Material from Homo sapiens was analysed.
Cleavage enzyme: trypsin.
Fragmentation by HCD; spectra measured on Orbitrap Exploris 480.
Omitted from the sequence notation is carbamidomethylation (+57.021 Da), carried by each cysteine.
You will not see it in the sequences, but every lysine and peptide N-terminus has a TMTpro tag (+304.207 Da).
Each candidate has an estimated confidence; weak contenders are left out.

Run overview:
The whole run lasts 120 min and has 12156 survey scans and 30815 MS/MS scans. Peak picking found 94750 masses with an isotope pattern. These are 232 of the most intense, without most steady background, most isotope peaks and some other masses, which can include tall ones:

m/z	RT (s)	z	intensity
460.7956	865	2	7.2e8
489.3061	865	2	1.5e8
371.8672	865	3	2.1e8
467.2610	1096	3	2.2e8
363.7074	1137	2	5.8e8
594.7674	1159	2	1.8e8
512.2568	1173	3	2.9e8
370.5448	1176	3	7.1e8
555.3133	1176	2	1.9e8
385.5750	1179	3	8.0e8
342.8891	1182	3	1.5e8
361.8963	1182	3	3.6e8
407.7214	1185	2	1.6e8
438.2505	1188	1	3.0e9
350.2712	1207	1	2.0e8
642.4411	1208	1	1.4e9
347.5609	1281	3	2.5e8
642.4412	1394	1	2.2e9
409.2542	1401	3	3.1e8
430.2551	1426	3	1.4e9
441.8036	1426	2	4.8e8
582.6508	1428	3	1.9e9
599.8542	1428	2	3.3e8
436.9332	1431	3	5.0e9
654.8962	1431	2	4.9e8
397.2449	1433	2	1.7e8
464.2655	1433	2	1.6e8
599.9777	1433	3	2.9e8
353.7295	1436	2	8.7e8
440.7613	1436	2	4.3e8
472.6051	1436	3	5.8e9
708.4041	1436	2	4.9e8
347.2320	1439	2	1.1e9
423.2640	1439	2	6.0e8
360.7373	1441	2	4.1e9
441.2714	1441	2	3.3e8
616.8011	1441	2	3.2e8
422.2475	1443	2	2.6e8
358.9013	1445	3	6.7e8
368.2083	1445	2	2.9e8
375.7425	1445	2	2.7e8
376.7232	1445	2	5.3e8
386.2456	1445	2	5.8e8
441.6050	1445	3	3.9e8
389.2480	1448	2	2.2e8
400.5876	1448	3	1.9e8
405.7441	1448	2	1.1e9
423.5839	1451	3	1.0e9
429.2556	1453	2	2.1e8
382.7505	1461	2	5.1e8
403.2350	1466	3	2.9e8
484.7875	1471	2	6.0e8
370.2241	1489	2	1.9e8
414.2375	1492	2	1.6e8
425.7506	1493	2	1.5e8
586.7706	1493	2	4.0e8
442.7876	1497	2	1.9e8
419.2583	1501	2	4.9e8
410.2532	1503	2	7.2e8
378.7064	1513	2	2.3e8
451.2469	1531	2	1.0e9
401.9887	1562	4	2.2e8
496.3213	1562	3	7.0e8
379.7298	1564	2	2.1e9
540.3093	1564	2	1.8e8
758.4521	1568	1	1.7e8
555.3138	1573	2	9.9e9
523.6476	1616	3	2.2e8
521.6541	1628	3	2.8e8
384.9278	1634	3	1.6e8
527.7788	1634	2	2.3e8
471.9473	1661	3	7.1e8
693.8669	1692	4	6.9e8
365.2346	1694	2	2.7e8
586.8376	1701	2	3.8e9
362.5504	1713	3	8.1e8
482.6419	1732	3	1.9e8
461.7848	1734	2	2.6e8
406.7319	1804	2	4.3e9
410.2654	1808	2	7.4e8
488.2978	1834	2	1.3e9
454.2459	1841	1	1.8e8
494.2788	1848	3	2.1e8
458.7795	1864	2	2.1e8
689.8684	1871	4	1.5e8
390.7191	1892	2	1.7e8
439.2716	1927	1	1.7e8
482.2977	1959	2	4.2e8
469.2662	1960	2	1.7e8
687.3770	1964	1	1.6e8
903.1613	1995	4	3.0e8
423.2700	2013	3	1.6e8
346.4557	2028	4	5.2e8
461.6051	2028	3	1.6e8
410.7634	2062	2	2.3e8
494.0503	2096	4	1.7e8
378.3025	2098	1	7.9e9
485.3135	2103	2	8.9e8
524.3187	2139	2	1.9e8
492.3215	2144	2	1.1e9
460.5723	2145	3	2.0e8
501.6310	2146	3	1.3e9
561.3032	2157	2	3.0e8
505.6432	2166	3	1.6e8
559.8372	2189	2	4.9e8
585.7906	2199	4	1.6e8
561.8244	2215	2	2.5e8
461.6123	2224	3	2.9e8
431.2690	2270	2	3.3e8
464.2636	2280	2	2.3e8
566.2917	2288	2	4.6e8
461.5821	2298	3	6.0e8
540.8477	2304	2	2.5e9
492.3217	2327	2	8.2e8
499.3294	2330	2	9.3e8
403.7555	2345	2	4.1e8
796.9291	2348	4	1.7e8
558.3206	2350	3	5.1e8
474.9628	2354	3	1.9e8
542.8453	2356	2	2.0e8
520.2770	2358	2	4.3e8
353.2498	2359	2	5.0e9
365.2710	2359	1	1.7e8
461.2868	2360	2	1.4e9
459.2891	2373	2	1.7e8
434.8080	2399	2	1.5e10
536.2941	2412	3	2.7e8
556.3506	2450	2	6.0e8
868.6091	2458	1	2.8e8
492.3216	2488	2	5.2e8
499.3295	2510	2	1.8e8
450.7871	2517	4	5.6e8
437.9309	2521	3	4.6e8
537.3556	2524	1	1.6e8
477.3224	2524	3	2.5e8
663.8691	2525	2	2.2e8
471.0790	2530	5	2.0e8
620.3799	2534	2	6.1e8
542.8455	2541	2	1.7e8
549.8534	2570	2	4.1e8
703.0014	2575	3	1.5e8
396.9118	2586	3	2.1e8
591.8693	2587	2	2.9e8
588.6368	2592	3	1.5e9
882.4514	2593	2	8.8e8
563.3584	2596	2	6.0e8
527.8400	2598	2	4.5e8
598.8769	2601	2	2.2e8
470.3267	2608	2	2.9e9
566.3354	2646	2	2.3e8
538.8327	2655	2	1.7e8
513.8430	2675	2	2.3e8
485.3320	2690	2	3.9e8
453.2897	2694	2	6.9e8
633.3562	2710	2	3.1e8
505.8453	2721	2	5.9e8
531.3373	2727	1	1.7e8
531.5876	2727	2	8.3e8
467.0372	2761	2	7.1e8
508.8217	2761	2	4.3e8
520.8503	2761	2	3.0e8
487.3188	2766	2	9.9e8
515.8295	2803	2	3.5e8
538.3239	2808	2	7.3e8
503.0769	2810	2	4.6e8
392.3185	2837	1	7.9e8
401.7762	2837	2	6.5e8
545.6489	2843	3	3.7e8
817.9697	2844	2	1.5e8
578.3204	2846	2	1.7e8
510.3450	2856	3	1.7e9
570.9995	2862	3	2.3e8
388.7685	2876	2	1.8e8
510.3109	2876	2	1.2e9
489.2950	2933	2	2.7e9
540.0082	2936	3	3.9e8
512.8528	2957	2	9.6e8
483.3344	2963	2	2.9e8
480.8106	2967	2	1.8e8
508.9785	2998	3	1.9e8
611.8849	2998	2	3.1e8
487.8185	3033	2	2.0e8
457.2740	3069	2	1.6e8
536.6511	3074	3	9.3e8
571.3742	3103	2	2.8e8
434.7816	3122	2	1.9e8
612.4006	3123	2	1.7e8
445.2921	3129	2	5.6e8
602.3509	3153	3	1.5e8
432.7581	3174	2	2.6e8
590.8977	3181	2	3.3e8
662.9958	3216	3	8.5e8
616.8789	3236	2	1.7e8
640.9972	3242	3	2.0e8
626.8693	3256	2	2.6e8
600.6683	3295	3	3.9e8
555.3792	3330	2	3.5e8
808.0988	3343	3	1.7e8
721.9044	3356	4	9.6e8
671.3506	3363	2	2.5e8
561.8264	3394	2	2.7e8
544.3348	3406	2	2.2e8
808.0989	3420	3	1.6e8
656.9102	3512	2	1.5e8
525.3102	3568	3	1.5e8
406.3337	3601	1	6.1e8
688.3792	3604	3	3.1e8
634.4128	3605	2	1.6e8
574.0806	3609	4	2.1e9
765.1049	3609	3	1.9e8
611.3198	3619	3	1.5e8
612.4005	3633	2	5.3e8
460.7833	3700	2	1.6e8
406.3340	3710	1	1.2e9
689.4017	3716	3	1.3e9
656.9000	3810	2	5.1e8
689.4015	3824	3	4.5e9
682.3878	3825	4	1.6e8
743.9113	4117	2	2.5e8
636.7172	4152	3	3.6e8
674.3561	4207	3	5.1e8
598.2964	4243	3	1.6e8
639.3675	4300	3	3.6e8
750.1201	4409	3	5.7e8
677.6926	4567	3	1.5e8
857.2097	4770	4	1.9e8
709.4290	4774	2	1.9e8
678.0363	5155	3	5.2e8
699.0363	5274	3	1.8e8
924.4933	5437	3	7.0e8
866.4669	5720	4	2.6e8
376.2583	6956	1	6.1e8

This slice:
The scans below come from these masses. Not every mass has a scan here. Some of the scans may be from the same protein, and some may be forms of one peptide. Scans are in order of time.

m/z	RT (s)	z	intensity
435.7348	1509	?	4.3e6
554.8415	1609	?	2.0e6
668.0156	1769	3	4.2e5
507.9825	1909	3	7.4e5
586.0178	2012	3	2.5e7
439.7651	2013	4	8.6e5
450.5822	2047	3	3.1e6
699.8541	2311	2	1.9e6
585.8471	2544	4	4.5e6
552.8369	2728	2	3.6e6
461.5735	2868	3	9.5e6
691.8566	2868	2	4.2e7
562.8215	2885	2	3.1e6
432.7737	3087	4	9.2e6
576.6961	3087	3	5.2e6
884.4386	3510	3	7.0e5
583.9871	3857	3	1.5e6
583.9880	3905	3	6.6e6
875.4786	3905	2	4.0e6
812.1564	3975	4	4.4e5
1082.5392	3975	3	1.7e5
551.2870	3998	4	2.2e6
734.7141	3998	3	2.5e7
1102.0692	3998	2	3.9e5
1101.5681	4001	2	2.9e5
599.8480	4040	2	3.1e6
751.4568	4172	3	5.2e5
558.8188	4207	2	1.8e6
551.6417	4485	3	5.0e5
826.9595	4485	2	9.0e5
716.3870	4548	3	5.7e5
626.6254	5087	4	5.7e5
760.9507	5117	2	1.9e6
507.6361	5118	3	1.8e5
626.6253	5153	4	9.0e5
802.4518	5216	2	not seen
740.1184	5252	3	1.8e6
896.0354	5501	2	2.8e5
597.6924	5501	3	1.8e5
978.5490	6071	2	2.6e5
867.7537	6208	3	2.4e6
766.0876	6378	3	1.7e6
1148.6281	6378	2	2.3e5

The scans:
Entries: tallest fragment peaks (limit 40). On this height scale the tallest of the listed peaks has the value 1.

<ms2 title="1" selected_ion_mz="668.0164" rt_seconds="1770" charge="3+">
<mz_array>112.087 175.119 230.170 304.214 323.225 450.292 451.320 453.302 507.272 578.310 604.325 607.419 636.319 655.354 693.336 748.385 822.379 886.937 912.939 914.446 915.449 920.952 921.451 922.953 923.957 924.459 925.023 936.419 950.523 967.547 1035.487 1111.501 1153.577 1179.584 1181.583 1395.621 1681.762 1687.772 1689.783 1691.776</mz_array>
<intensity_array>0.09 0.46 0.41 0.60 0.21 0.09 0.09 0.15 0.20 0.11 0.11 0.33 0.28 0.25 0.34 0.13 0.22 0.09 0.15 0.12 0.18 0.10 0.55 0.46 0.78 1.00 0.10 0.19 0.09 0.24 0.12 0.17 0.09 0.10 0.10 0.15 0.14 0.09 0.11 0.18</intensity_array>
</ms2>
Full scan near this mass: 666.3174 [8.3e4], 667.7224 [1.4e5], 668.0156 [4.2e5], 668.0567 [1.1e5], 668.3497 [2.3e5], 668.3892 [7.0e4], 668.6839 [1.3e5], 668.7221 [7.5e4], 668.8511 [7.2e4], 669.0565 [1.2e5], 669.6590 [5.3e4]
Top candidate: SDADENVSASDKR
Conf.: near certain
Source protein: DNA repair protein RAD50 (RAD50, Q92878)
Labelled peaks: 112.087: Imm-R-NH3; 175.119: y1; 304.214: y2^2; 507.272: b2; 578.310: b3; 607.419: y2; 655.354: y9^2; 693.336: b4; 748.385: y11^2; 822.379: b5; 936.419: b6; 950.523: y6-NH3; 967.547: y6; 1035.487: b7; 1395.621: b11

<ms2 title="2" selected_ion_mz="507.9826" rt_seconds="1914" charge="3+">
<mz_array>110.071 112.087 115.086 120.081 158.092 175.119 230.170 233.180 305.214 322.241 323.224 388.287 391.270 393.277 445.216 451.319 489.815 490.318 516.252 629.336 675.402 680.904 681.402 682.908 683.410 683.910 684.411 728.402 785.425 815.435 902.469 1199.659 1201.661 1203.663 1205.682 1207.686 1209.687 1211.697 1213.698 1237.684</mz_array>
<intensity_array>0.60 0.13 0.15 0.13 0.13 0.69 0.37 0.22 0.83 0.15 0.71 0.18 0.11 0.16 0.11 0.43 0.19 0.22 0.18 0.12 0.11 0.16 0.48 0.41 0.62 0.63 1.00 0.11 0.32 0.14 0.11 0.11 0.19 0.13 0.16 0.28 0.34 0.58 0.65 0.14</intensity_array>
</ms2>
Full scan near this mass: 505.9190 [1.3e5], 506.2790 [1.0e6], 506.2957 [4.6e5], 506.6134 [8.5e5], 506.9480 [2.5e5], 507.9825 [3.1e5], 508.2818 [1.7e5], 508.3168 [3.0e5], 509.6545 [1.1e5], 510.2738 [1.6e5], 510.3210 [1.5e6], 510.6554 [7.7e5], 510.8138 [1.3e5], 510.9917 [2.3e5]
Top candidate: KGPSLQQR
Conf.: very likely
Source protein: Uveal autoantigen with coiled-coil domains and ankyrin repeats (UACA, Q9BZF9)
Labelled peaks: 112.087: Imm-R-NH3; 158.092: y1-NH3; 175.119: y1; 305.214: tag ion; 489.815: b4^2; 490.318: b4^2 isotope; 728.402: y6; 785.425: y7

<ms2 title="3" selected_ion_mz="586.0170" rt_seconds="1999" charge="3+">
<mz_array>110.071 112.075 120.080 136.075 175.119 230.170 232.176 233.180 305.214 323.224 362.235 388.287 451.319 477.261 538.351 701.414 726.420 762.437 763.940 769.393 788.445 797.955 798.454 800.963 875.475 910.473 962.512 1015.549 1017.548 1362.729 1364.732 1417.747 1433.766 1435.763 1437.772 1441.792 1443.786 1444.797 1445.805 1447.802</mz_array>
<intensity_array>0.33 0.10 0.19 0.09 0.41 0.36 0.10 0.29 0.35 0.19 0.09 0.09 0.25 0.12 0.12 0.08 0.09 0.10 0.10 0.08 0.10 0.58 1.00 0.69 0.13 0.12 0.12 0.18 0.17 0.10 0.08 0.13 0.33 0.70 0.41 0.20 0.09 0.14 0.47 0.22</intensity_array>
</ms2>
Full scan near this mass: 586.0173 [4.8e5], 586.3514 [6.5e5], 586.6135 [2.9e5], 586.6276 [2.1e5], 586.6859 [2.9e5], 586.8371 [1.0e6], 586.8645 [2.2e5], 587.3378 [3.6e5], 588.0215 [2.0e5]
Top candidate: GKSSSYSK
Conf.: very likely
Source protein: Fibrinogen alpha chain (FGA, P02671)
Labelled peaks: 136.075: Imm-Y; 305.214: tag ion; 362.235: b1; 451.319: y1; 538.351: y2; 701.414: y3; 788.445: y4; 875.475: y5; 962.512: y6

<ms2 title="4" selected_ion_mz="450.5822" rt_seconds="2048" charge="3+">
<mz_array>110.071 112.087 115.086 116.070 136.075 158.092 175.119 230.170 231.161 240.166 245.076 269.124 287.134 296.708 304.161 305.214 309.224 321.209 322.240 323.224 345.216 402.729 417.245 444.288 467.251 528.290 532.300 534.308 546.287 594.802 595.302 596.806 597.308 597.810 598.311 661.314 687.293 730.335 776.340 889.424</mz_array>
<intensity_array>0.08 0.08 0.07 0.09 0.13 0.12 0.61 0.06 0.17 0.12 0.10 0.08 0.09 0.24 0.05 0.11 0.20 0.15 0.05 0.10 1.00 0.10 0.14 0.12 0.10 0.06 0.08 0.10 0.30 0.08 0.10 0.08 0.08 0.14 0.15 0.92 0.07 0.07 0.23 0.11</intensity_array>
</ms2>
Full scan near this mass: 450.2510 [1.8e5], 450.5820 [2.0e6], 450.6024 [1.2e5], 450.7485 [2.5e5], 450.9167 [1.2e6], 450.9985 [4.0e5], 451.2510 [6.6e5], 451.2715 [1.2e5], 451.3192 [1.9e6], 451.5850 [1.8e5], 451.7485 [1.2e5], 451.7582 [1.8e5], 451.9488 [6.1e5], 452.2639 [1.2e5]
Top candidate: RIN(+0.98)DEIER
Conf.: near certain
Source protein: Guanine nucleotide-binding protein G(q) subunit alpha (GNAQ, P50148)
Labelled peaks: 112.087: Imm-R-NH3; 158.092: y1-NH3; 175.119: y1; 231.161: b1^2; 245.076: int. DE; 287.134: y2-NH3; 304.161: y2; 305.214: tag ion; 345.216: b3^2; 402.729: b4^2; 417.245: y3; 467.251: b5^2; 546.287: y4; 661.314: y5; 776.340: y6; 889.424: y7

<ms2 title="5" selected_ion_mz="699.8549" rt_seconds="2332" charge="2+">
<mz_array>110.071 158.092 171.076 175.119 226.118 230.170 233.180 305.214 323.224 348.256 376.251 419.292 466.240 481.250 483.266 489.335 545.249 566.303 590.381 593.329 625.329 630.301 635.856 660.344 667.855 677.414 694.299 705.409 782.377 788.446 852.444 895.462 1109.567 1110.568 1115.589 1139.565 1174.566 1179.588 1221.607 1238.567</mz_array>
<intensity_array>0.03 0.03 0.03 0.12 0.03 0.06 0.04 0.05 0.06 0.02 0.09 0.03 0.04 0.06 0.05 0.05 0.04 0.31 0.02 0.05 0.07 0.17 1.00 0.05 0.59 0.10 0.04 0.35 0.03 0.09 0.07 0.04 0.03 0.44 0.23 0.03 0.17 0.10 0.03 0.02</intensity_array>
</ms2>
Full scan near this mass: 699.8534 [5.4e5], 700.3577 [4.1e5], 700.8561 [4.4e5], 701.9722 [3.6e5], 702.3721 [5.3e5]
Top candidate: ALTDM(+15.99)PQM(+15.99)R
Conf.: near certain
Source protein: Fibrinogen alpha chain (FGA, P02671)
Labelled peaks: 158.092: y1-NH3; 175.119: y1; 305.214: tag ion; 348.256: a1; 376.251: b1; 483.266: y4-CH4SO; 489.335: b2; 590.381: b3; 630.301: y5-CH4SO; 667.855: prec-CH4SO^2; 677.414: a4; 694.299: y5; 705.409: b4; 788.446: b5-CH4SO; 852.444: b5

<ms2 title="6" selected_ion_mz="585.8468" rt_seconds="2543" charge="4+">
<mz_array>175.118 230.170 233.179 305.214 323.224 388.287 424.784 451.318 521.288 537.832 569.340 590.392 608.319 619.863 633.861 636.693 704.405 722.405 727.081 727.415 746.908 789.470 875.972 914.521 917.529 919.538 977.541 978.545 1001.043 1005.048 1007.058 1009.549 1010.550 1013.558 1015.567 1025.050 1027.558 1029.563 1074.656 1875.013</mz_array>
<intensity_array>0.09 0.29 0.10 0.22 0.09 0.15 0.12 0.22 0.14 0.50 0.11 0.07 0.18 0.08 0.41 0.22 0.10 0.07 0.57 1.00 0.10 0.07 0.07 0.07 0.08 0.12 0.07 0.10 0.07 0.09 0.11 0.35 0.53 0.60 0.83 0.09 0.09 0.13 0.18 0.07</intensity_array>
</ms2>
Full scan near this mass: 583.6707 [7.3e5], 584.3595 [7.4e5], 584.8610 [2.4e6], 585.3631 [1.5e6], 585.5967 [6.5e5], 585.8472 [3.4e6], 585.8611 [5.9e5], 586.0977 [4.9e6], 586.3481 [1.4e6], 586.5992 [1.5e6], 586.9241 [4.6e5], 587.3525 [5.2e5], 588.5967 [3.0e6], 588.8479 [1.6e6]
Top candidate: SESPKEPEQLRK
Conf.: near certain
Source protein: Heterogeneous nuclear ribonucleoprotein A1 (HNRNPA1, P09651) (or a close relative)
Labelled peaks: 305.214: tag ion; 424.784: y4^2; 451.318: y1; 521.288: b2; 537.832: y6^2; 569.340: b5^2; 590.392: y2-NH3; 608.319: b3; 633.861: b6^2; 746.908: b8^2; 1013.558: int. PKEPEQ; 1074.656: y6

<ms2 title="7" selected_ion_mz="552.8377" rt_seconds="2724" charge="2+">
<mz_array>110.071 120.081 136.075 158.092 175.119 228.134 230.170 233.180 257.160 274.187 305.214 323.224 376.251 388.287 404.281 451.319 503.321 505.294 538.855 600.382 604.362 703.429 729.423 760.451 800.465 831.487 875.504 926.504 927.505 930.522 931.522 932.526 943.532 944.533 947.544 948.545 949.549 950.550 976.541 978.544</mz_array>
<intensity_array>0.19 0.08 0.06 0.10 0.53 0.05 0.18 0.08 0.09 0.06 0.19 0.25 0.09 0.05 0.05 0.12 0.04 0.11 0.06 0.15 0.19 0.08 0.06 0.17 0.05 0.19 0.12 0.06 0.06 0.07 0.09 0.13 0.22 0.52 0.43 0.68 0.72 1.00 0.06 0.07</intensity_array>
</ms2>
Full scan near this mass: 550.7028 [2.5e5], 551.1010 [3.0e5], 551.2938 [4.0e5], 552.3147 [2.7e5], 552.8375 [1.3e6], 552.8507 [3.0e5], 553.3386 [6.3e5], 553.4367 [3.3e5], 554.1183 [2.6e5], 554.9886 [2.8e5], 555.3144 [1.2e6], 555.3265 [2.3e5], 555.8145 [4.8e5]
Top candidate: AEVVGAVR
Conf.: near certain
Source protein: Inositol 1,4,5-triphosphate receptor associated 1 (IRAG1, Q9Y6F6)
Labelled peaks: 158.092: y1-NH3; 175.119: y1; 228.134: int. VGA; 257.160: y2-NH3; 274.187: y2; 305.214: tag ion; 376.251: b1; 505.294: b2; 600.382: y6; 604.362: b3; 703.429: b4; 729.423: y7; 760.451: b5; 831.487: b6

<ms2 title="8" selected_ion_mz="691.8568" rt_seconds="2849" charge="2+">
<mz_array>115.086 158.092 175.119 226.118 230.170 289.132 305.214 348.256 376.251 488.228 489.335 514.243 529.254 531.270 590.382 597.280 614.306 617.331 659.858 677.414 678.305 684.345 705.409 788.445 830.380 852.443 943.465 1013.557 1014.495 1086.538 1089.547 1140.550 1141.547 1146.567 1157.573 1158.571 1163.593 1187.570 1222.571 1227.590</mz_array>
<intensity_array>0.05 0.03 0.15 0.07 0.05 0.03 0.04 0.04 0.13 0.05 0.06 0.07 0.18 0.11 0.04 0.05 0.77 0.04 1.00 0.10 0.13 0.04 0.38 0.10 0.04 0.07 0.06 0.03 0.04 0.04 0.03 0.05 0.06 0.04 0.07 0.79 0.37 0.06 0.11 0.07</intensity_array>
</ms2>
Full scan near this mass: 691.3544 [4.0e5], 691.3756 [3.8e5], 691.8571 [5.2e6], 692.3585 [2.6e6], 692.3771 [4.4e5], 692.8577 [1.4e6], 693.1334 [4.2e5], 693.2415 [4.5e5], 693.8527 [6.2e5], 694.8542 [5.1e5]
Compared with scan 5, this peptide measures about 16.00 Da lighter. Shared peaks include scan 5's b1, b2, b3, b4, b5 and y1. Shifted by that mass: scan 5's y5 to 678.305.
Top candidate: ALTDM(+15.99)PQMR
Conf.: near certain
Source protein: Fibrinogen alpha chain (FGA, P02671)
Labelled peaks: 158.092: y1-NH3; 175.119: y1; 289.132: y2-NH3; 305.214: tag ion; 348.256: a1; 376.251: b1; 489.335: b2; 514.243: y4-NH3; 531.270: y4; 590.382: b3; 614.306: y5-CH4SO; 659.858: prec-CH4SO^2; 677.414: a4; 678.305: y5; 705.409: b4; 788.445: b5-CH4SO; 830.380: y7-CH4SO; 852.443: b5; 943.465: y8-CH4SO; 1013.557: b7-CH4SO

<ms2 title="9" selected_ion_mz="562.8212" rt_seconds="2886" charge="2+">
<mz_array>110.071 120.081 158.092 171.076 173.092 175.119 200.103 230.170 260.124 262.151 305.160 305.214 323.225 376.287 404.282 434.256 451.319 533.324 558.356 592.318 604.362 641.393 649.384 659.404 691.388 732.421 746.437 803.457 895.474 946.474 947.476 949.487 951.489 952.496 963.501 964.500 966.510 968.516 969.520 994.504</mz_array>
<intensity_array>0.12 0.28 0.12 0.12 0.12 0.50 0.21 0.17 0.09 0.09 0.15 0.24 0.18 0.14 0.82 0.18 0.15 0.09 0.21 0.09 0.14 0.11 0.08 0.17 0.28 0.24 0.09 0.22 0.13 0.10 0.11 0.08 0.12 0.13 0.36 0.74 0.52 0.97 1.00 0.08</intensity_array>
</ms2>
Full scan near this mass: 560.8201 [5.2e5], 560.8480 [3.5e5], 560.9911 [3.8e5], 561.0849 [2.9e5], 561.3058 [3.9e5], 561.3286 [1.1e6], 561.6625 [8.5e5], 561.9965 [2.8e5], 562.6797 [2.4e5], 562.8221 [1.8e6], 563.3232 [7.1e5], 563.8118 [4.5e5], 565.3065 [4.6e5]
Top candidate: EVAAGAFR
Conf.: near certain
Source protein: Chondroadherin (CHAD, O15335)
Labelled peaks: 120.081: Imm-F; 158.092: y1-NH3; 175.119: y1; 200.103: int. AAG; 305.160: y2-NH3; 305.214: tag ion; 434.256: b1; 533.324: b2; 592.318: y6; 604.362: b3; 691.388: y7; 732.421: b5; 803.457: b6

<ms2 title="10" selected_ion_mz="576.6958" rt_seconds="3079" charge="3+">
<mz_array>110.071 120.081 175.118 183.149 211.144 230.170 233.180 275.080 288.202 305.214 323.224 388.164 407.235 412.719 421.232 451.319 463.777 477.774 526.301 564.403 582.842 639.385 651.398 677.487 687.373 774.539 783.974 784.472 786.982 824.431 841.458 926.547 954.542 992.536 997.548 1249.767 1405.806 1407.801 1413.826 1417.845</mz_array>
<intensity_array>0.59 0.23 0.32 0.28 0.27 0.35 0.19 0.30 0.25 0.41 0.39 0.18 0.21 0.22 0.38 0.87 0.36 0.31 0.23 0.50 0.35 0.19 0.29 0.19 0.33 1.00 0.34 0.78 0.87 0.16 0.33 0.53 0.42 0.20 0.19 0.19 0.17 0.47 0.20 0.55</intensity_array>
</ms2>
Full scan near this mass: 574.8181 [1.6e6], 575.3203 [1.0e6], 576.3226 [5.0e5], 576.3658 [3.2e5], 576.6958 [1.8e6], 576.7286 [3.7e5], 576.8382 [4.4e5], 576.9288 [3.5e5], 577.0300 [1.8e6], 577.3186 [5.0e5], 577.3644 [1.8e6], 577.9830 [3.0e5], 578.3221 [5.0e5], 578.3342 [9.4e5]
Top candidate: DRQHLPLIK
Conf.: near certain
Source protein: Fibrinogen alpha chain (FGA, P02671)
Labelled peaks: 110.071: Imm-H; 183.149: int. LP-CO; 211.144: int. LP; 305.214: tag ion; 412.719: b4-NH3^2; 421.232: b4^2; 451.319: y1; 477.774: b5^2; 526.301: b6^2; 564.403: y2; 582.842: b7^2; 639.385: b8^2; 677.487: y3; 687.373: b3-NH3; 774.539: y4; 824.431: b4-NH3; 841.458: b4; 926.547: a5; 954.542: b5

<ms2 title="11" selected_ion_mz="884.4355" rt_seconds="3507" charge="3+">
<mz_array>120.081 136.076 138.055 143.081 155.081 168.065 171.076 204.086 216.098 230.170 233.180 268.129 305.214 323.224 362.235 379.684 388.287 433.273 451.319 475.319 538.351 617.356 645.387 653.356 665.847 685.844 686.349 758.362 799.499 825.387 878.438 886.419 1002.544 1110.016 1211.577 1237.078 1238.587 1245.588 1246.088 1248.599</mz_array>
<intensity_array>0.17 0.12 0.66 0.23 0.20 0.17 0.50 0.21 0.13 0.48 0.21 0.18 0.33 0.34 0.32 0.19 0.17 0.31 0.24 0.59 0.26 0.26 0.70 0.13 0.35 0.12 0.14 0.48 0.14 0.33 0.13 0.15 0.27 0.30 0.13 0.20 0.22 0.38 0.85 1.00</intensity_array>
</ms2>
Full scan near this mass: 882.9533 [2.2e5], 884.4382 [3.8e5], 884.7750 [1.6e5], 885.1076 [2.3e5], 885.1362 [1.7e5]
Top candidate: QFTSSTSYN(+0.98)RGDSTFESK
Conf.: toss-up
Source protein: Fibrinogen alpha chain (FGA, P02671), if the peptide is right
Labelled peaks: 120.081: Imm-F; 136.076: Imm-Y; 305.214: tag ion; 433.273: b1; 451.319: y1; 538.351: y2; 665.847: y9^2; 825.387: b12^2; 878.438: prec-H2O^3; 1002.544: y6; 1110.016: y17^2

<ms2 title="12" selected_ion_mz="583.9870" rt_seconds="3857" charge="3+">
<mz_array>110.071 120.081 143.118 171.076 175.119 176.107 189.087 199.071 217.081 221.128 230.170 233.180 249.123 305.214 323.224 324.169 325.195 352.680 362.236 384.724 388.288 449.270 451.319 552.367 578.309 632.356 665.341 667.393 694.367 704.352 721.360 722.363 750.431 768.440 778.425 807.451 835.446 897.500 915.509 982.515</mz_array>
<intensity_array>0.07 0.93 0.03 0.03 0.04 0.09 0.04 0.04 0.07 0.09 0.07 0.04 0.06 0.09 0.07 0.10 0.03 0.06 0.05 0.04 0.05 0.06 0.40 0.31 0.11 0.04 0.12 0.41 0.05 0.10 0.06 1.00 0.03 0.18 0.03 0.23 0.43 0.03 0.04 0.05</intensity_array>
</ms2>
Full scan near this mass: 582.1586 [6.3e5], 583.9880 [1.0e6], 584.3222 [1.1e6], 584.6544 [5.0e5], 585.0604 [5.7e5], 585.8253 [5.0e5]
Top candidate: GSESGIFTN(+0.98)TK
Conf.: near certain
Source protein: Fibrinogen alpha chain (FGA, P02671)
Labelled peaks: 120.081: Imm-F; 189.087: int. SE-CO; 199.071: int. SE-H2O; 217.081: int. SE; 221.128: int. FT-CO; 249.123: int. FT; 305.214: tag ion; 325.195: y3-H2O^2; 362.236: b1; 384.724: y4^2; 449.270: b2; 451.319: y1; 552.367: y2; 578.309: b3; 665.341: b4; 667.393: y3; 694.367: a5; 704.352: b5-H2O; 722.363: b5; 750.431: y4-H2O; 768.440: y4; 807.451: a6; 835.446: b6; 897.500: y5-H2O; 915.509: y5; 982.515: b7

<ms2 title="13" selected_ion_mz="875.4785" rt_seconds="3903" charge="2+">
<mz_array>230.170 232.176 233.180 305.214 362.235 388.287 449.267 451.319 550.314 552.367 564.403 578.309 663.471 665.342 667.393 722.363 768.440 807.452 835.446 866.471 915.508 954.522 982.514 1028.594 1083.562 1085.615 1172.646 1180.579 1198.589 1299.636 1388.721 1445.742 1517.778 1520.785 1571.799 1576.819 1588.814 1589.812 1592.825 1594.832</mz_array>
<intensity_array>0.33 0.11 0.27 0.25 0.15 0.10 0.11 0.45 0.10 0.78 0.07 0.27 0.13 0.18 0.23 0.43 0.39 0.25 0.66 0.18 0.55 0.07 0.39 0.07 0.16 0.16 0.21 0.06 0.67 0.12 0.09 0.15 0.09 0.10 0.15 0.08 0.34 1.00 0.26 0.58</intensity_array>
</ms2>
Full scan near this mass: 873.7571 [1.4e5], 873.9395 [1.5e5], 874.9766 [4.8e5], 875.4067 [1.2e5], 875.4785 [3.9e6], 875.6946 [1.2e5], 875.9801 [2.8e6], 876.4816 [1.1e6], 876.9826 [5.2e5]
The same neutral mass as scan 12, in a different charge state. Shared peaks include that scan's b5, b6, b7, y1, y2, y3, y4 and y5.
Top candidate: GSESGIFTN(+0.98)TK
Conf.: near certain
Source protein: Fibrinogen alpha chain (FGA, P02671)
Labelled peaks: 305.214: tag ion; 362.235: b1; 449.267: b2; 451.319: y1; 550.314: a3; 552.367: y2; 578.309: b3; 665.342: b4; 667.393: y3; 722.363: b5; 768.440: y4; 807.452: a6; 835.446: b6; 866.471: prec-H2O^2; 915.508: y5; 954.522: a7; 982.514: b7; 1028.594: y6; 1083.562: b8; 1085.615: y7; 1172.646: y8; 1180.579: b9-H2O; 1198.589: b9; 1299.636: b10; 1388.721: y10

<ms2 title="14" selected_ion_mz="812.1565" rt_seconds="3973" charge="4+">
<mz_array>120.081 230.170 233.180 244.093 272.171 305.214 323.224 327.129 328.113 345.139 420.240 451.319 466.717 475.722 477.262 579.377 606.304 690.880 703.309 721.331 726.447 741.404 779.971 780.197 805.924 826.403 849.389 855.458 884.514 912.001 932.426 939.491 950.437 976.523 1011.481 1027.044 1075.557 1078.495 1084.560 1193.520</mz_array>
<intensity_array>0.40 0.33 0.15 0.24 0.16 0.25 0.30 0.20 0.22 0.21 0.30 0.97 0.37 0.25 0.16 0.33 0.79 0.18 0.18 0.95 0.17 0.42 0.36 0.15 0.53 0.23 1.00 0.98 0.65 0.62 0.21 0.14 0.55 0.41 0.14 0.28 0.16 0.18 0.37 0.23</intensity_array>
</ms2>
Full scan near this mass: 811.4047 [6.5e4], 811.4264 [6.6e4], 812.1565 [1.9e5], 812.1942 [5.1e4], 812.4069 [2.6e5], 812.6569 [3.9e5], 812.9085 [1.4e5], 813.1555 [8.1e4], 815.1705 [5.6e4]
Top candidate: DGEDQTQDTELVETRPAGDGTFQK
Conf.: near certain
Source protein: HLA class I histocompatibility antigen, A alpha chain (HLA-A, P04439) (or a close relative)
Labelled peaks: 120.081: Imm-F; 244.093: int. DQ; 305.214: tag ion; 327.129: int. DQT-H2O; 345.139: int. DQT; 420.240: b1; 451.319: y1; 477.262: b2; 579.377: y2; 606.304: b3; 690.880: y10^2; 721.331: b4; 726.447: y3; 741.404: y11^2; 805.924: y12^2; 849.389: b5; 855.458: y13^2; 884.514: y5; 912.001: y14^2; 932.426: b6-H2O; 950.437: b6; 976.523: y15^2; 1011.481: b15^2; 1027.044: y16^2; 1075.557: y17-H2O^2; 1078.495: b7; 1084.560: y17^2; 1193.520: b8

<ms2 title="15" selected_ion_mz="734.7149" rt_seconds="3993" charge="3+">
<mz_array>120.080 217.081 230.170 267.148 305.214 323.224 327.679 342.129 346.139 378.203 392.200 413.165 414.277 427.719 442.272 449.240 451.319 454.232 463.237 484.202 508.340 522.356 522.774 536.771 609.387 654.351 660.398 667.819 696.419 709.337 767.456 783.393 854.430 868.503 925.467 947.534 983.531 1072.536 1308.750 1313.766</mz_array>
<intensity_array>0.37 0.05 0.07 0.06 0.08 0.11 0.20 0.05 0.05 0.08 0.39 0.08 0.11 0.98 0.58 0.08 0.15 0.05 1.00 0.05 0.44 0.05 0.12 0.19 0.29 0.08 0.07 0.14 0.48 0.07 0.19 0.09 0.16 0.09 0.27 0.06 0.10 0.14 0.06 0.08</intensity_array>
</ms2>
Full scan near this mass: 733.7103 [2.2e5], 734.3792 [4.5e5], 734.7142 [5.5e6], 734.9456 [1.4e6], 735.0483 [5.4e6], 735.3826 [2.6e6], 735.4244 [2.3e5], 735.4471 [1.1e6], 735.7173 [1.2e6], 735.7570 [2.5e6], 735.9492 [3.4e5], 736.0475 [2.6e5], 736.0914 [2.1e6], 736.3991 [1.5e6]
Top candidate: HPDEAAFFDTASTGK
Conf.: near certain
Source protein: Fibrinogen alpha chain (FGA, P02671)
Labelled peaks: 120.080: Imm-F; 217.081: int. DT; 305.214: tag ion; 327.679: b3^2; 342.129: int. PDE; 392.200: b4^2; 413.165: int. PDEA; 414.277: a1; 427.719: b5^2; 442.272: b1; 451.319: y1; 454.232: b6-H2O^2; 463.237: b6^2; 484.202: int. PDEAA; 508.340: y2; 536.771: b7^2; 609.387: y3; 654.351: b3; 667.819: b9^2; 696.419: y4; 709.337: b10-H2O^2; 767.456: y5; 783.393: b4; 854.430: b5; 868.503: y6; 925.467: b6; 983.531: y7; 1072.536: b7

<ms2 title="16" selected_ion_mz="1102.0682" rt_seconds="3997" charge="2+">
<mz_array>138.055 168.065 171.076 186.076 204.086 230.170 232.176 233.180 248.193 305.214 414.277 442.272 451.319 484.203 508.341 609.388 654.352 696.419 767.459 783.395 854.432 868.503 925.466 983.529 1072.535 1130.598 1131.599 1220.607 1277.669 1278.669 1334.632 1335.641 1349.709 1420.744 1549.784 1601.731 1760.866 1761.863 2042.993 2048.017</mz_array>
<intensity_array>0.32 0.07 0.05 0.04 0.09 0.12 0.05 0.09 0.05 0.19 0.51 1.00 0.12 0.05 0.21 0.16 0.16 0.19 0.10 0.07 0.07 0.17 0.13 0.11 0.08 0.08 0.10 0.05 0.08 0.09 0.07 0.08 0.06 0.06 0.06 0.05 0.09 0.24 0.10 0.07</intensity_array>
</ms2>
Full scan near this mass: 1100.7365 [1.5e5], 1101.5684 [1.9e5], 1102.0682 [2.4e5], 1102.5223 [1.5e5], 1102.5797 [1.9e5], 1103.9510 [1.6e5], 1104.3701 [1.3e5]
Top candidate: HPDEAAFFDTASTGK isolated at M+1
Conf.: near certain
Source protein: Fibrinogen alpha chain (FGA, P02671)
Labelled peaks: 305.214: tag ion; 414.277: a1; 442.272: b1; 451.319: y1; 484.203: int. PDEAA; 508.341: y2; 609.388: y3; 654.352: b3; 696.419: y4; 767.459: y5; 783.395: b4; 854.432: b5; 868.503: y6; 925.466: b6; 983.529: y7; 1072.535: b7; 1130.598: y8; 1131.599: y8 isotope; 1277.669: y9; 1278.669: y9 isotope; 1334.632: b9; 1335.641: b9 isotope; 1760.866: y14; 1761.863: y14 isotope

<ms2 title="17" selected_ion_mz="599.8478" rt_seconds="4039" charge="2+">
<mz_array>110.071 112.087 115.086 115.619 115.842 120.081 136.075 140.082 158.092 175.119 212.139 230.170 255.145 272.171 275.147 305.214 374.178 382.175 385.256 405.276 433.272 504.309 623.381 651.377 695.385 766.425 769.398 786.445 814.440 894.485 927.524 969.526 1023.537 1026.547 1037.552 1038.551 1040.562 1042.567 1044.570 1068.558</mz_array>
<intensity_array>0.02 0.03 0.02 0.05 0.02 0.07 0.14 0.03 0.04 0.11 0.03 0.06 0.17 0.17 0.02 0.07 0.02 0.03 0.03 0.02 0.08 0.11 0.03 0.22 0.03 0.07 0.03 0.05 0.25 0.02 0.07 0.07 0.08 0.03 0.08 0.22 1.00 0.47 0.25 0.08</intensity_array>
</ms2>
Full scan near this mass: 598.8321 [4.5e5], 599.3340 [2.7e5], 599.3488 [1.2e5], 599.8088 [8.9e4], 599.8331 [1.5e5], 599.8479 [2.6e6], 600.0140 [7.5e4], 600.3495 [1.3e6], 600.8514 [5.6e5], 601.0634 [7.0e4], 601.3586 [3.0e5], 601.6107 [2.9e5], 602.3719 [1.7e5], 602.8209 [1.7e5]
Top candidate: QAFYIPR
Conf.: near certain
Source protein: Osteomodulin (OMD, Q99983)
Labelled peaks: 112.087: Imm-R-NH3; 120.081: Imm-F; 136.075: Imm-Y; 158.092: y1-NH3; 175.119: y1; 255.145: y2-NH3; 272.171: y2; 305.214: tag ion; 382.175: int. AFY; 385.256: y3; 405.276: a1; 433.272: b1; 504.309: b2; 623.381: a3; 651.377: b3; 695.385: y5; 766.425: y6; 786.445: a4; 814.440: b4; 927.524: b5

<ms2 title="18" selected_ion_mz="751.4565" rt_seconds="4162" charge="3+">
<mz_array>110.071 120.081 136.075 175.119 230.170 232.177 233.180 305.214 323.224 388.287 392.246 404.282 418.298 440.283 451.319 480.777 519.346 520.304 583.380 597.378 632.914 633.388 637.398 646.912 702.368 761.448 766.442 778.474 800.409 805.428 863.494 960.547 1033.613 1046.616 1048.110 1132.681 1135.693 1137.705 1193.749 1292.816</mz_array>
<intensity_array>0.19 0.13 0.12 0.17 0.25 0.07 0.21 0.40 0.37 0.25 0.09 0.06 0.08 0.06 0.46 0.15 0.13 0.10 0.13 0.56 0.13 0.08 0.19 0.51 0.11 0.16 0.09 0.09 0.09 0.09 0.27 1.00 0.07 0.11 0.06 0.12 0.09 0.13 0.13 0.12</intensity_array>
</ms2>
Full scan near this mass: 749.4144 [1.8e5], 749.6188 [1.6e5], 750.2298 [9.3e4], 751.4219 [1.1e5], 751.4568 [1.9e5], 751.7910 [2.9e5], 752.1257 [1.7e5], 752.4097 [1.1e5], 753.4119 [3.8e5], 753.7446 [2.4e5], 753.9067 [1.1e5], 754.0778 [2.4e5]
Top candidate: SQLQKVPPEWK
Conf.: near certain
Source protein: Fibrinogen alpha chain (FGA, P02671)
Labelled peaks: 305.214: tag ion; 392.246: b1; 451.319: y1; 480.777: y5^2; 520.304: b2; 597.378: b5^2; 633.388: b3; 637.398: y2; 646.912: b6^2; 761.448: b4; 766.442: y3; 863.494: y4; 960.547: y5; 1193.749: b5; 1292.816: b6

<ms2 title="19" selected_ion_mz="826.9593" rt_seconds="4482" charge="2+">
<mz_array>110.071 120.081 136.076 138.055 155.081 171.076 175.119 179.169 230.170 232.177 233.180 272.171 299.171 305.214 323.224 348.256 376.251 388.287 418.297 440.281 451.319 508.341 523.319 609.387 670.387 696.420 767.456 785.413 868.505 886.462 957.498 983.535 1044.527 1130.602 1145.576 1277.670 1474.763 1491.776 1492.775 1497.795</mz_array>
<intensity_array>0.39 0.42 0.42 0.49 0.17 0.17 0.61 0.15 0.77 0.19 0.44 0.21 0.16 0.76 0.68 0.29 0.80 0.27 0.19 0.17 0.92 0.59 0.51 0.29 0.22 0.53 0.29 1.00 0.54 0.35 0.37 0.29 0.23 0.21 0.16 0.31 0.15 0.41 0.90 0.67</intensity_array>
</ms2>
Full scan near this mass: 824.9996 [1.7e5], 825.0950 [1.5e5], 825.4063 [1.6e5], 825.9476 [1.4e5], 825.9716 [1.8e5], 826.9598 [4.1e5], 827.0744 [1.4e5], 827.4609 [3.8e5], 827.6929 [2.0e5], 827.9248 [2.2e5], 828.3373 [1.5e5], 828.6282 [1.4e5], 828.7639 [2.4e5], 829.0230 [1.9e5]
Compared with scan 15, the neutral mass is about 549.22 Da lighter. Shared peaks include that scan's y1, y2, y3, y4, y5, y6 and y7. Shifted by that mass: scan 15's b6 to 376.251 (b1 here), b7 to 523.319 (b2 here).
Top candidate: AFFDTASTGK
Conf.: near certain
Source protein: Fibrinogen alpha chain (FGA, P02671)
Labelled peaks: 120.081: Imm-F; 305.214: tag ion; 348.256: a1; 376.251: b1; 451.319: y1; 508.341: y2; 523.319: b2; 609.387: y3; 670.387: b3; 696.420: y4; 767.456: y5; 785.413: b4; 868.505: y6; 886.462: b5; 957.498: b6; 983.535: y7; 1044.527: b7; 1130.602: y8; 1145.576: b8; 1277.670: y9

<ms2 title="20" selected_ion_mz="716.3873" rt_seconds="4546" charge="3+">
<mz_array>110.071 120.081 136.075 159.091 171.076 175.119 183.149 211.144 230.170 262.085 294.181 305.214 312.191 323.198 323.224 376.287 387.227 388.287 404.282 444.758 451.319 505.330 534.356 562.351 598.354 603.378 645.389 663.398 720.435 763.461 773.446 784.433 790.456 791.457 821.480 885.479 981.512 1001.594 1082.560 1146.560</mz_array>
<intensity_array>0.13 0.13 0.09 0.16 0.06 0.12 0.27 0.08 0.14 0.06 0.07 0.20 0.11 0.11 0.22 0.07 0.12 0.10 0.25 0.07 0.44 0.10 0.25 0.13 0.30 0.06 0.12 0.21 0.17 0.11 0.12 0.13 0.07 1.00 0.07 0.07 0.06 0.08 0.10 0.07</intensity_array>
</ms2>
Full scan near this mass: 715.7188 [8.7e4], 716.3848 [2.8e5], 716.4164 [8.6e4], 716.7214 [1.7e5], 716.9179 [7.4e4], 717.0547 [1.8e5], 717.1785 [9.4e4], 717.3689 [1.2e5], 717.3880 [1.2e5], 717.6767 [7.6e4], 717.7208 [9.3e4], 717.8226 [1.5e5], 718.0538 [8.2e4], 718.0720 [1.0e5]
Top candidate: VTGTQPITCTWM(+15.99)K
Conf.: near certain
Source protein: Myosin light chain kinase, smooth muscle (MYLK, Q15746)
Labelled peaks: 159.091: Imm-W; 183.149: int. PI-CO; 211.144: int. PI; 262.085: int. TC; 294.181: int. PIT-H2O; 305.214: tag ion; 312.191: int. PIT; 376.287: a1; 404.282: b1; 451.319: y1; 505.330: b2; 534.356: a3; 562.351: b3; 598.354: y2; 645.389: b4-H2O; 663.398: b4; 720.435: y3-CH4SO; 763.461: a5; 773.446: b5-H2O; 784.433: y3; 791.457: b5; 821.480: y4-CH4SO; 885.479: y4; 981.512: y5-CH4SO; 1001.594: b7; 1082.560: y6-CH4SO; 1146.560: y6

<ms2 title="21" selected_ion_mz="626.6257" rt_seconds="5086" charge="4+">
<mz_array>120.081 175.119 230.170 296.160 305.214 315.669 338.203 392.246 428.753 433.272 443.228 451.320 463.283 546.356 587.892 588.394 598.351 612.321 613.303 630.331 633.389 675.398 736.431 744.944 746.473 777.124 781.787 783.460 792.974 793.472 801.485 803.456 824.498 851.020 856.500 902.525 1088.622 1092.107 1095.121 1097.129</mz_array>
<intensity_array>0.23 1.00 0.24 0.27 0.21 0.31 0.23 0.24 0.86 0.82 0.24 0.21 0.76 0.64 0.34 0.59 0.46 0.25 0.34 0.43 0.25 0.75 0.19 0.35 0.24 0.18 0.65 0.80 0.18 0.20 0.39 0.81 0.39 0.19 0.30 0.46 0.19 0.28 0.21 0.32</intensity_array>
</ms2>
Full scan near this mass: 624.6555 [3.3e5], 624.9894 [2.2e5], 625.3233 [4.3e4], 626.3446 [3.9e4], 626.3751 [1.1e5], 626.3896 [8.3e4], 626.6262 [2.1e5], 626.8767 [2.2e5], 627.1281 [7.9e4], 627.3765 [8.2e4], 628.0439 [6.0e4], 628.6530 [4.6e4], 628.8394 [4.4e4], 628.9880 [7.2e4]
Top candidate: not identified

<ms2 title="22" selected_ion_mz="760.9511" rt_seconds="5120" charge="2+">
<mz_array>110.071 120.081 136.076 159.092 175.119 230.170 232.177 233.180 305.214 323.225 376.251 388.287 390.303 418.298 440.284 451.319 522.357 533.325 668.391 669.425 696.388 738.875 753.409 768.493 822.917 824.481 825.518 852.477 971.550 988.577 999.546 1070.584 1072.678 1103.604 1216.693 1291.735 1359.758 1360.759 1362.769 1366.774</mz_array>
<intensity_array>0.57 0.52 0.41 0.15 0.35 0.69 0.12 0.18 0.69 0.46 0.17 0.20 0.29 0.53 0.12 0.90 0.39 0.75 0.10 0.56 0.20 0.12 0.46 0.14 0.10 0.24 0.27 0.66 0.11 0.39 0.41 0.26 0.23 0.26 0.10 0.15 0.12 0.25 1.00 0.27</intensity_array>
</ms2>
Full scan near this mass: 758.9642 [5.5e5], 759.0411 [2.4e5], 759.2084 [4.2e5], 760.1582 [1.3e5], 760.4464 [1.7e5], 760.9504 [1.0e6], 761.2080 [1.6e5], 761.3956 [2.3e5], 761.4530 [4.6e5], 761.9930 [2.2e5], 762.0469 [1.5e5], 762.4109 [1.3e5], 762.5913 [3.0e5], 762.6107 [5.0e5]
Top candidate: IDYGVFAK
Conf.: near certain
Source protein: Osteomodulin (OMD, Q99983)
Labelled peaks: 120.081: Imm-F; 136.076: Imm-Y; 305.214: tag ion; 390.303: a1; 418.298: b1; 451.319: y1; 522.357: y2; 533.325: b2; 668.391: a3; 669.425: y3; 696.388: b3; 753.409: b4; 768.493: y4; 824.481: a5; 825.518: y5; 852.477: b5; 971.550: y6-NH3; 988.577: y6; 999.546: b6; 1070.584: b7; 1103.604: y7

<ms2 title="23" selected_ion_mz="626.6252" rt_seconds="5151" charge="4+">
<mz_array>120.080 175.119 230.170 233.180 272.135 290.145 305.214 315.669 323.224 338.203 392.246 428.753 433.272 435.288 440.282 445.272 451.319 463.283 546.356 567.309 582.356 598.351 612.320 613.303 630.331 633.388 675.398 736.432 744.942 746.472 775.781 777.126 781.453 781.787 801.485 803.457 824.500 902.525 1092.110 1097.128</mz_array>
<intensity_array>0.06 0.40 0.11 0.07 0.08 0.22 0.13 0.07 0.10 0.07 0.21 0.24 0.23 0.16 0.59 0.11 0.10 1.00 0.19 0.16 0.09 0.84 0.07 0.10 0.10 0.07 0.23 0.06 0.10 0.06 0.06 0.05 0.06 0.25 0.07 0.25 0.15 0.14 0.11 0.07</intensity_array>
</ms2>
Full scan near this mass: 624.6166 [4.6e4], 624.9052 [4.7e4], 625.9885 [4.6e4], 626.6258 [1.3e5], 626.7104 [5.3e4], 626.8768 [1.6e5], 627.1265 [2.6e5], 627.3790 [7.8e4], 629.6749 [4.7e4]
Top candidate: no reliable match

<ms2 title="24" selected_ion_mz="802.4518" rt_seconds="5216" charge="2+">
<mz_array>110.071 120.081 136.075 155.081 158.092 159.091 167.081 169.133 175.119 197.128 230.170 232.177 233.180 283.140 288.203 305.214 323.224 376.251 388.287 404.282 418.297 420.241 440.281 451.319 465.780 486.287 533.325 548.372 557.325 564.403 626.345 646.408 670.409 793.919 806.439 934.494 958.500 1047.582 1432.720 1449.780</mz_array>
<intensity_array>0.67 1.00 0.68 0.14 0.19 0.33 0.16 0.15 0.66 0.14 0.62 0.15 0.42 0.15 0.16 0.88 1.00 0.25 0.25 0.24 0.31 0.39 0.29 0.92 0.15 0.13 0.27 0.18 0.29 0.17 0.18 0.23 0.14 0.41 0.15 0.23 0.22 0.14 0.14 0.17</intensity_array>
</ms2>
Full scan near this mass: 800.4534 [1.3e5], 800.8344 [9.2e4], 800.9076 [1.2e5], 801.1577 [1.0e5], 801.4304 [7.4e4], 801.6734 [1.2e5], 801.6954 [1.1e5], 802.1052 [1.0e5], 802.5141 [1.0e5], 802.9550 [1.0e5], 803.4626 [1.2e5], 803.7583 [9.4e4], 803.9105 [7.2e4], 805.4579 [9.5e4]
Top candidate: IDLCSM(+15.99)LK
Conf.: near certain
Source protein: A-kinase anchor protein 7 isoform gamma (AKAP7, Q9P0M2)
Labelled peaks: 305.214: tag ion; 418.297: b1; 451.319: y1; 533.325: b2; 564.403: y2; 646.408: b3; 806.439: b4; 958.500: y5

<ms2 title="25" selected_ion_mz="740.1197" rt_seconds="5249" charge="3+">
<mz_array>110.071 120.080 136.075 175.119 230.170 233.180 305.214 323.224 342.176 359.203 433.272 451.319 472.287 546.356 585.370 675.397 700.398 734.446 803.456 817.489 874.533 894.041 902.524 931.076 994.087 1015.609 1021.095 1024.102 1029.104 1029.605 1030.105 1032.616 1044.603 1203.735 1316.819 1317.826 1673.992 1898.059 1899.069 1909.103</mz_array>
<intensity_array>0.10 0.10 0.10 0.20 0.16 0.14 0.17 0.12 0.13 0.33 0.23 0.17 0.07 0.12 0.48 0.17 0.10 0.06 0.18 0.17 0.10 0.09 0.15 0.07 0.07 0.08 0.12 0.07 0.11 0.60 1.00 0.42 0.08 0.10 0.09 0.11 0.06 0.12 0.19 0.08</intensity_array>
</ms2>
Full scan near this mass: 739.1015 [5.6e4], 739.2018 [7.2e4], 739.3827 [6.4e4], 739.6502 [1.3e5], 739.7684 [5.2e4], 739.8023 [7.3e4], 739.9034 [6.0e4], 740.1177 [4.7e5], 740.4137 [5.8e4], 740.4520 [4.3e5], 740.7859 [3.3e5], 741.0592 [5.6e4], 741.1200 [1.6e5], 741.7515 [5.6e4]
Top candidate: QLEQVIAKDLLPSR
Conf.: near certain
Source protein: Fibrinogen alpha chain (FGA, P02671)
Labelled peaks: 175.119: y1; 305.214: tag ion; 342.176: y3-NH3; 359.203: y3; 433.272: b1; 472.287: y4; 546.356: b2; 585.370: y5; 675.397: b3; 700.398: y6; 734.446: prec-NH3^3; 803.456: b4; 817.489: b9^2; 874.533: a5; 902.524: b5; 1015.609: b6; 1203.735: y8; 1316.819: y9; 1317.826: y9 isotope

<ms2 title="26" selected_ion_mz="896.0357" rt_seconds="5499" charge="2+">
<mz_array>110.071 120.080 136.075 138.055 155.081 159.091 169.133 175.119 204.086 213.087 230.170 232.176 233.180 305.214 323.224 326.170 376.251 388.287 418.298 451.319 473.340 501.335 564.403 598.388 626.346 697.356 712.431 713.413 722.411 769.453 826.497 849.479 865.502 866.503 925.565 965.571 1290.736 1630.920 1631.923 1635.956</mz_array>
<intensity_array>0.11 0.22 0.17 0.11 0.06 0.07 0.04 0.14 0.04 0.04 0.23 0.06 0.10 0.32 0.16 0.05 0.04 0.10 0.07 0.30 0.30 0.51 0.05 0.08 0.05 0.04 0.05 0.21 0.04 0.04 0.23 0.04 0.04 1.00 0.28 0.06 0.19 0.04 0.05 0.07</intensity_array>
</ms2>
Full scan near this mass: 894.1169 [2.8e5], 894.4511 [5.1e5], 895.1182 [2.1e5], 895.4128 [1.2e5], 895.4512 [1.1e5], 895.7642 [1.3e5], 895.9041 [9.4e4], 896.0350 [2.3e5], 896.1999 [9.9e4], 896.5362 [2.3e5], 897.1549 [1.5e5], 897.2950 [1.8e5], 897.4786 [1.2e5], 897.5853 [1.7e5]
Top candidate: PVPDLVPGNFK
Conf.: near certain
Source protein: Fibrinogen alpha chain (FGA, P02671)
Labelled peaks: 120.080: Imm-F; 155.081: int. PG; 213.087: int. PD; 305.214: tag ion; 326.170: int. PDL; 451.319: y1; 473.340: a2; 501.335: b2; 598.388: b3; 712.431: y3; 713.413: b4; 769.453: y4; 826.497: b5; 849.479: y5-NH3; 866.503: y5; 925.565: b6; 965.571: y6; 1290.736: y9

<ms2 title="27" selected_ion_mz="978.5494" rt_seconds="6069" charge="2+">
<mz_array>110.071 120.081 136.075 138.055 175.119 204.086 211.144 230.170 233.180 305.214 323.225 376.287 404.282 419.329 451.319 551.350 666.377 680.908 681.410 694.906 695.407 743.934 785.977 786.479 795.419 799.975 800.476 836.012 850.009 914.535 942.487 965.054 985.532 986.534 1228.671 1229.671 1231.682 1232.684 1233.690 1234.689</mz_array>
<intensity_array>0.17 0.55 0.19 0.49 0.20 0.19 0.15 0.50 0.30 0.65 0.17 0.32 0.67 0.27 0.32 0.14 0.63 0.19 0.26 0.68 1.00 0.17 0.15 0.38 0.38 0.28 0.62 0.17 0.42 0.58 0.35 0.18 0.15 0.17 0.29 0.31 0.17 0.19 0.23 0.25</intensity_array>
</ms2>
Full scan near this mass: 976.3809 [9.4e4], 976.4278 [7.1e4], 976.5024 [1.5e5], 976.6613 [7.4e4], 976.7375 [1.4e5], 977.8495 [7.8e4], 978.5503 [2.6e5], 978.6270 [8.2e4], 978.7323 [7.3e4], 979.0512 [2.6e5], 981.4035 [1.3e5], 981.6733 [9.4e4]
Top candidate: no confident match

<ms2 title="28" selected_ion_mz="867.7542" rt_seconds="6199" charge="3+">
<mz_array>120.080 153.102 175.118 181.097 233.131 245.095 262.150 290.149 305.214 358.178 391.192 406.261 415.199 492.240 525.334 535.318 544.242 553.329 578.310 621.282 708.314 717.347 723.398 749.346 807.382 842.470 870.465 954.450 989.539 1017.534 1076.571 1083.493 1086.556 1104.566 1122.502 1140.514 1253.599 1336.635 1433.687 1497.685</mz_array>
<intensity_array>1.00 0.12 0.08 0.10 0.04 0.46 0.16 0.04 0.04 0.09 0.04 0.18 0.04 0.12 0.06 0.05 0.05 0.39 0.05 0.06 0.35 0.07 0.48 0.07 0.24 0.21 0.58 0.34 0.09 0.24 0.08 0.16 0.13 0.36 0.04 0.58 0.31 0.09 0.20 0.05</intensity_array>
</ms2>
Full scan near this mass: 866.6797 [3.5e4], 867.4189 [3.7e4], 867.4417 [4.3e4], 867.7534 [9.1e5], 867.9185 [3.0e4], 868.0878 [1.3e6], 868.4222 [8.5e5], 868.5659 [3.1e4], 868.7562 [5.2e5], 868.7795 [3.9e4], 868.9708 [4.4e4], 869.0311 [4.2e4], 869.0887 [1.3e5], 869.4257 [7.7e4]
Top candidate: TFP(+15.99)GFFSP(+15.99)MLGEFVSETESR
Conf.: toss-up
Runners-up: TFP(+15.99)GFFSPM(+15.99)LGEFVSETESR (long shot)
Same sequence; the site is what is uncertain.
Source protein: Fibrinogen alpha chain (FGA, P02671), if the peptide is right
Labelled peaks, taking the likeliest candidate: 120.080: Imm-F; 175.118: y1; 245.095: int. P(+15.99)M; 262.150: y2; 305.214: tag ion; 358.178: int. P(+15.99)ML; 391.192: y3; 406.261: b1; 415.199: int. P(+15.99)MLG; 492.240: y4; 525.334: a2; 535.318: b2-H2O; 544.242: int. P(+15.99)MLGE; 553.329: b2; 621.282: y5; 708.314: y6; 723.398: b4; 749.346: y13^2; 807.382: y7; 842.470: a5; 870.465: b5; 954.450: y8; 989.539: a6; 1017.534: b6; 1076.571: a7; 1083.493: y9; 1086.556: b7-H2O; 1104.566: b7; 1122.502: y10-H2O; 1140.514: y10; 1253.599: y11; 1497.685: y13

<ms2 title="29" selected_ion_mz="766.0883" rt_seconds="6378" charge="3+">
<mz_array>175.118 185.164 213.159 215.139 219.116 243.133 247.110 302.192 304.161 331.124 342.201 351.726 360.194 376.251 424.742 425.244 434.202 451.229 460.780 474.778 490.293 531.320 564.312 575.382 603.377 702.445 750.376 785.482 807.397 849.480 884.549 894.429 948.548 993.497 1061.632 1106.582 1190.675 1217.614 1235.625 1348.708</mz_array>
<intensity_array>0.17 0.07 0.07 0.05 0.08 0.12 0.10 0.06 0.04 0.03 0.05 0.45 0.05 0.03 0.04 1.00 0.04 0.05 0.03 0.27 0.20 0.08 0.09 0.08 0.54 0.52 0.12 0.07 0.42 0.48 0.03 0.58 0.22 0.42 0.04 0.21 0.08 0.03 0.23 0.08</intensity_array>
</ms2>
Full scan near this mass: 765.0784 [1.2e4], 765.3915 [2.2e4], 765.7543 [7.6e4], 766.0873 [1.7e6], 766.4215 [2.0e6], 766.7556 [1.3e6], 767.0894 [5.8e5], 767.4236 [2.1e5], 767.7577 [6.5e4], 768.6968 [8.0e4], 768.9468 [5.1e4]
Top candidate: ANIVM(+15.99)VLEIVSGGELFER
Conf.: near certain
Source protein: Myosin light chain kinase, smooth muscle (MYLK, Q15746)
Labelled peaks: 175.118: y1; 185.164: int. IV-CO; 213.159: int. IV; 215.139: int. LE-CO; 219.116: int. VM(+15.99)-CO; 243.133: int. LE; 247.110: int. VM(+15.99); 304.161: y2; 331.124: int. SGGE; 342.201: int. VLE; 360.194: int. IVM(+15.99); 376.251: b1; 434.202: y3-NH3; 451.229: y3; 490.293: b2; 564.312: y4; 575.382: a3; 603.377: b3; 702.445: b4; 750.376: y6; 785.482: b5-CH4SO; 807.397: y7; 849.480: b5; 884.549: b6-CH4SO; 894.429: y8; 948.548: b6; 993.497: y9; 1061.632: b7; 1106.582: y10; 1190.675: b8; 1217.614: y11-H2O; 1235.625: y11; 1348.708: y12

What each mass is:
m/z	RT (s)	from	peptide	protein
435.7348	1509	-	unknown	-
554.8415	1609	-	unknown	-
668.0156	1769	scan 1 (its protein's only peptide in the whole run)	SDADENVSASDKR	RAD50 (rests on one peptide)
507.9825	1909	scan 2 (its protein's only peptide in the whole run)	KGPSLQQR	UACA (rests on one peptide)
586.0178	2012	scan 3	GKSSSYSK	FGA
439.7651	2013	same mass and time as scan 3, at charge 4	GKSSSYSK	FGA
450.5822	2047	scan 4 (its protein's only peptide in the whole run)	RIN(+0.98)DEIER	GNAQ (rests on one peptide)
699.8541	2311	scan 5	ALTDM(+15.99)PQM(+15.99)R	FGA
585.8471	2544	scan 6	SESPKEPEQLRK	HNRNPA1 (or a close relative)
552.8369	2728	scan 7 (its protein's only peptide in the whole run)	AEVVGAVR	IRAG1 (rests on one peptide)
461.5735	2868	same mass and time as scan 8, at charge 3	ALTDM(+15.99)PQMR	FGA
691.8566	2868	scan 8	ALTDM(+15.99)PQMR	FGA
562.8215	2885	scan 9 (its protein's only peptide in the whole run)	EVAAGAFR	CHAD (rests on one peptide)
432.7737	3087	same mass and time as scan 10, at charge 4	DRQHLPLIK	FGA
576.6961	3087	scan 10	DRQHLPLIK	FGA
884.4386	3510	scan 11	QFTSSTSYN(+0.98)RGDSTFESK (only a guess)	FGA, if the peptide is right
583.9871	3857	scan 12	GSESGIFTN(+0.98)TK	FGA
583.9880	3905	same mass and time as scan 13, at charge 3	GSESGIFTN(+0.98)TK	FGA
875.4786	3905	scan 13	GSESGIFTN(+0.98)TK	FGA
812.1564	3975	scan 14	DGEDQTQDTELVETRPAGDGTFQK	HLA-A (or a close relative)
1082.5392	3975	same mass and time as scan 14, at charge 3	DGEDQTQDTELVETRPAGDGTFQK	HLA-A (or a close relative)
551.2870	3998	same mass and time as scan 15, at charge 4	HPDEAAFFDTASTGK	FGA
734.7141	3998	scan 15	HPDEAAFFDTASTGK	FGA
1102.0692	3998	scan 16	HPDEAAFFDTASTGK isolated at M+1	FGA
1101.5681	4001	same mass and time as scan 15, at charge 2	HPDEAAFFDTASTGK	FGA
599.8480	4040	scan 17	QAFYIPR	OMD
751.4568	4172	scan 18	SQLQKVPPEWK	FGA
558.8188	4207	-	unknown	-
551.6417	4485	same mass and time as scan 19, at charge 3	AFFDTASTGK	FGA
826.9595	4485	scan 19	AFFDTASTGK	FGA
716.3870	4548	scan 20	VTGTQPITCTWM(+15.99)K	MYLK
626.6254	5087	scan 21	unknown	-
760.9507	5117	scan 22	IDYGVFAK	OMD
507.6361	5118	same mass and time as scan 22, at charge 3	IDYGVFAK	OMD
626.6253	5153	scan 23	unknown	-
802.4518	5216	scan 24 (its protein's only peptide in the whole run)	IDLCSM(+15.99)LK	AKAP7 (rests on one peptide)
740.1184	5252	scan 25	QLEQVIAKDLLPSR	FGA
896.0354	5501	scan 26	PVPDLVPGNFK	FGA
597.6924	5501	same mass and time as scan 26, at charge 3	PVPDLVPGNFK	FGA
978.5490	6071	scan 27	unknown	-
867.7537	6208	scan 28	TFP(+15.99)GFFSP(+15.99)MLGEFVSETESR (only a guess)	FGA, if the peptide is right
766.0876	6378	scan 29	ANIVM(+15.99)VLEIVSGGELFER	MYLK
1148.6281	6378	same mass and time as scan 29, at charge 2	ANIVM(+15.99)VLEIVSGGELFER	MYLK

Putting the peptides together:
- Scans 3, 5, 8, 10, 12, 13, 15, 16, 18, 19, 25 and 26: 9 peptides of Fibrinogen alpha chain (FGA, P02671). These scans cover residues 203-225, 228-258, 513-527, 548-558 and 574-581 of its 866 residues. Scans 11 and 28 may belong here too.
- Scans 17 and 22: 2 peptides of Osteomodulin (OMD, Q99983). These scans cover residues 132-139 and 294-300 of its 421 residues.
- Scans 20 and 29: 2 peptides of Myosin light chain kinase, smooth muscle (MYLK, Q15746). These scans cover residues 1261-1273 and 1532-1549 of its 1914 residues.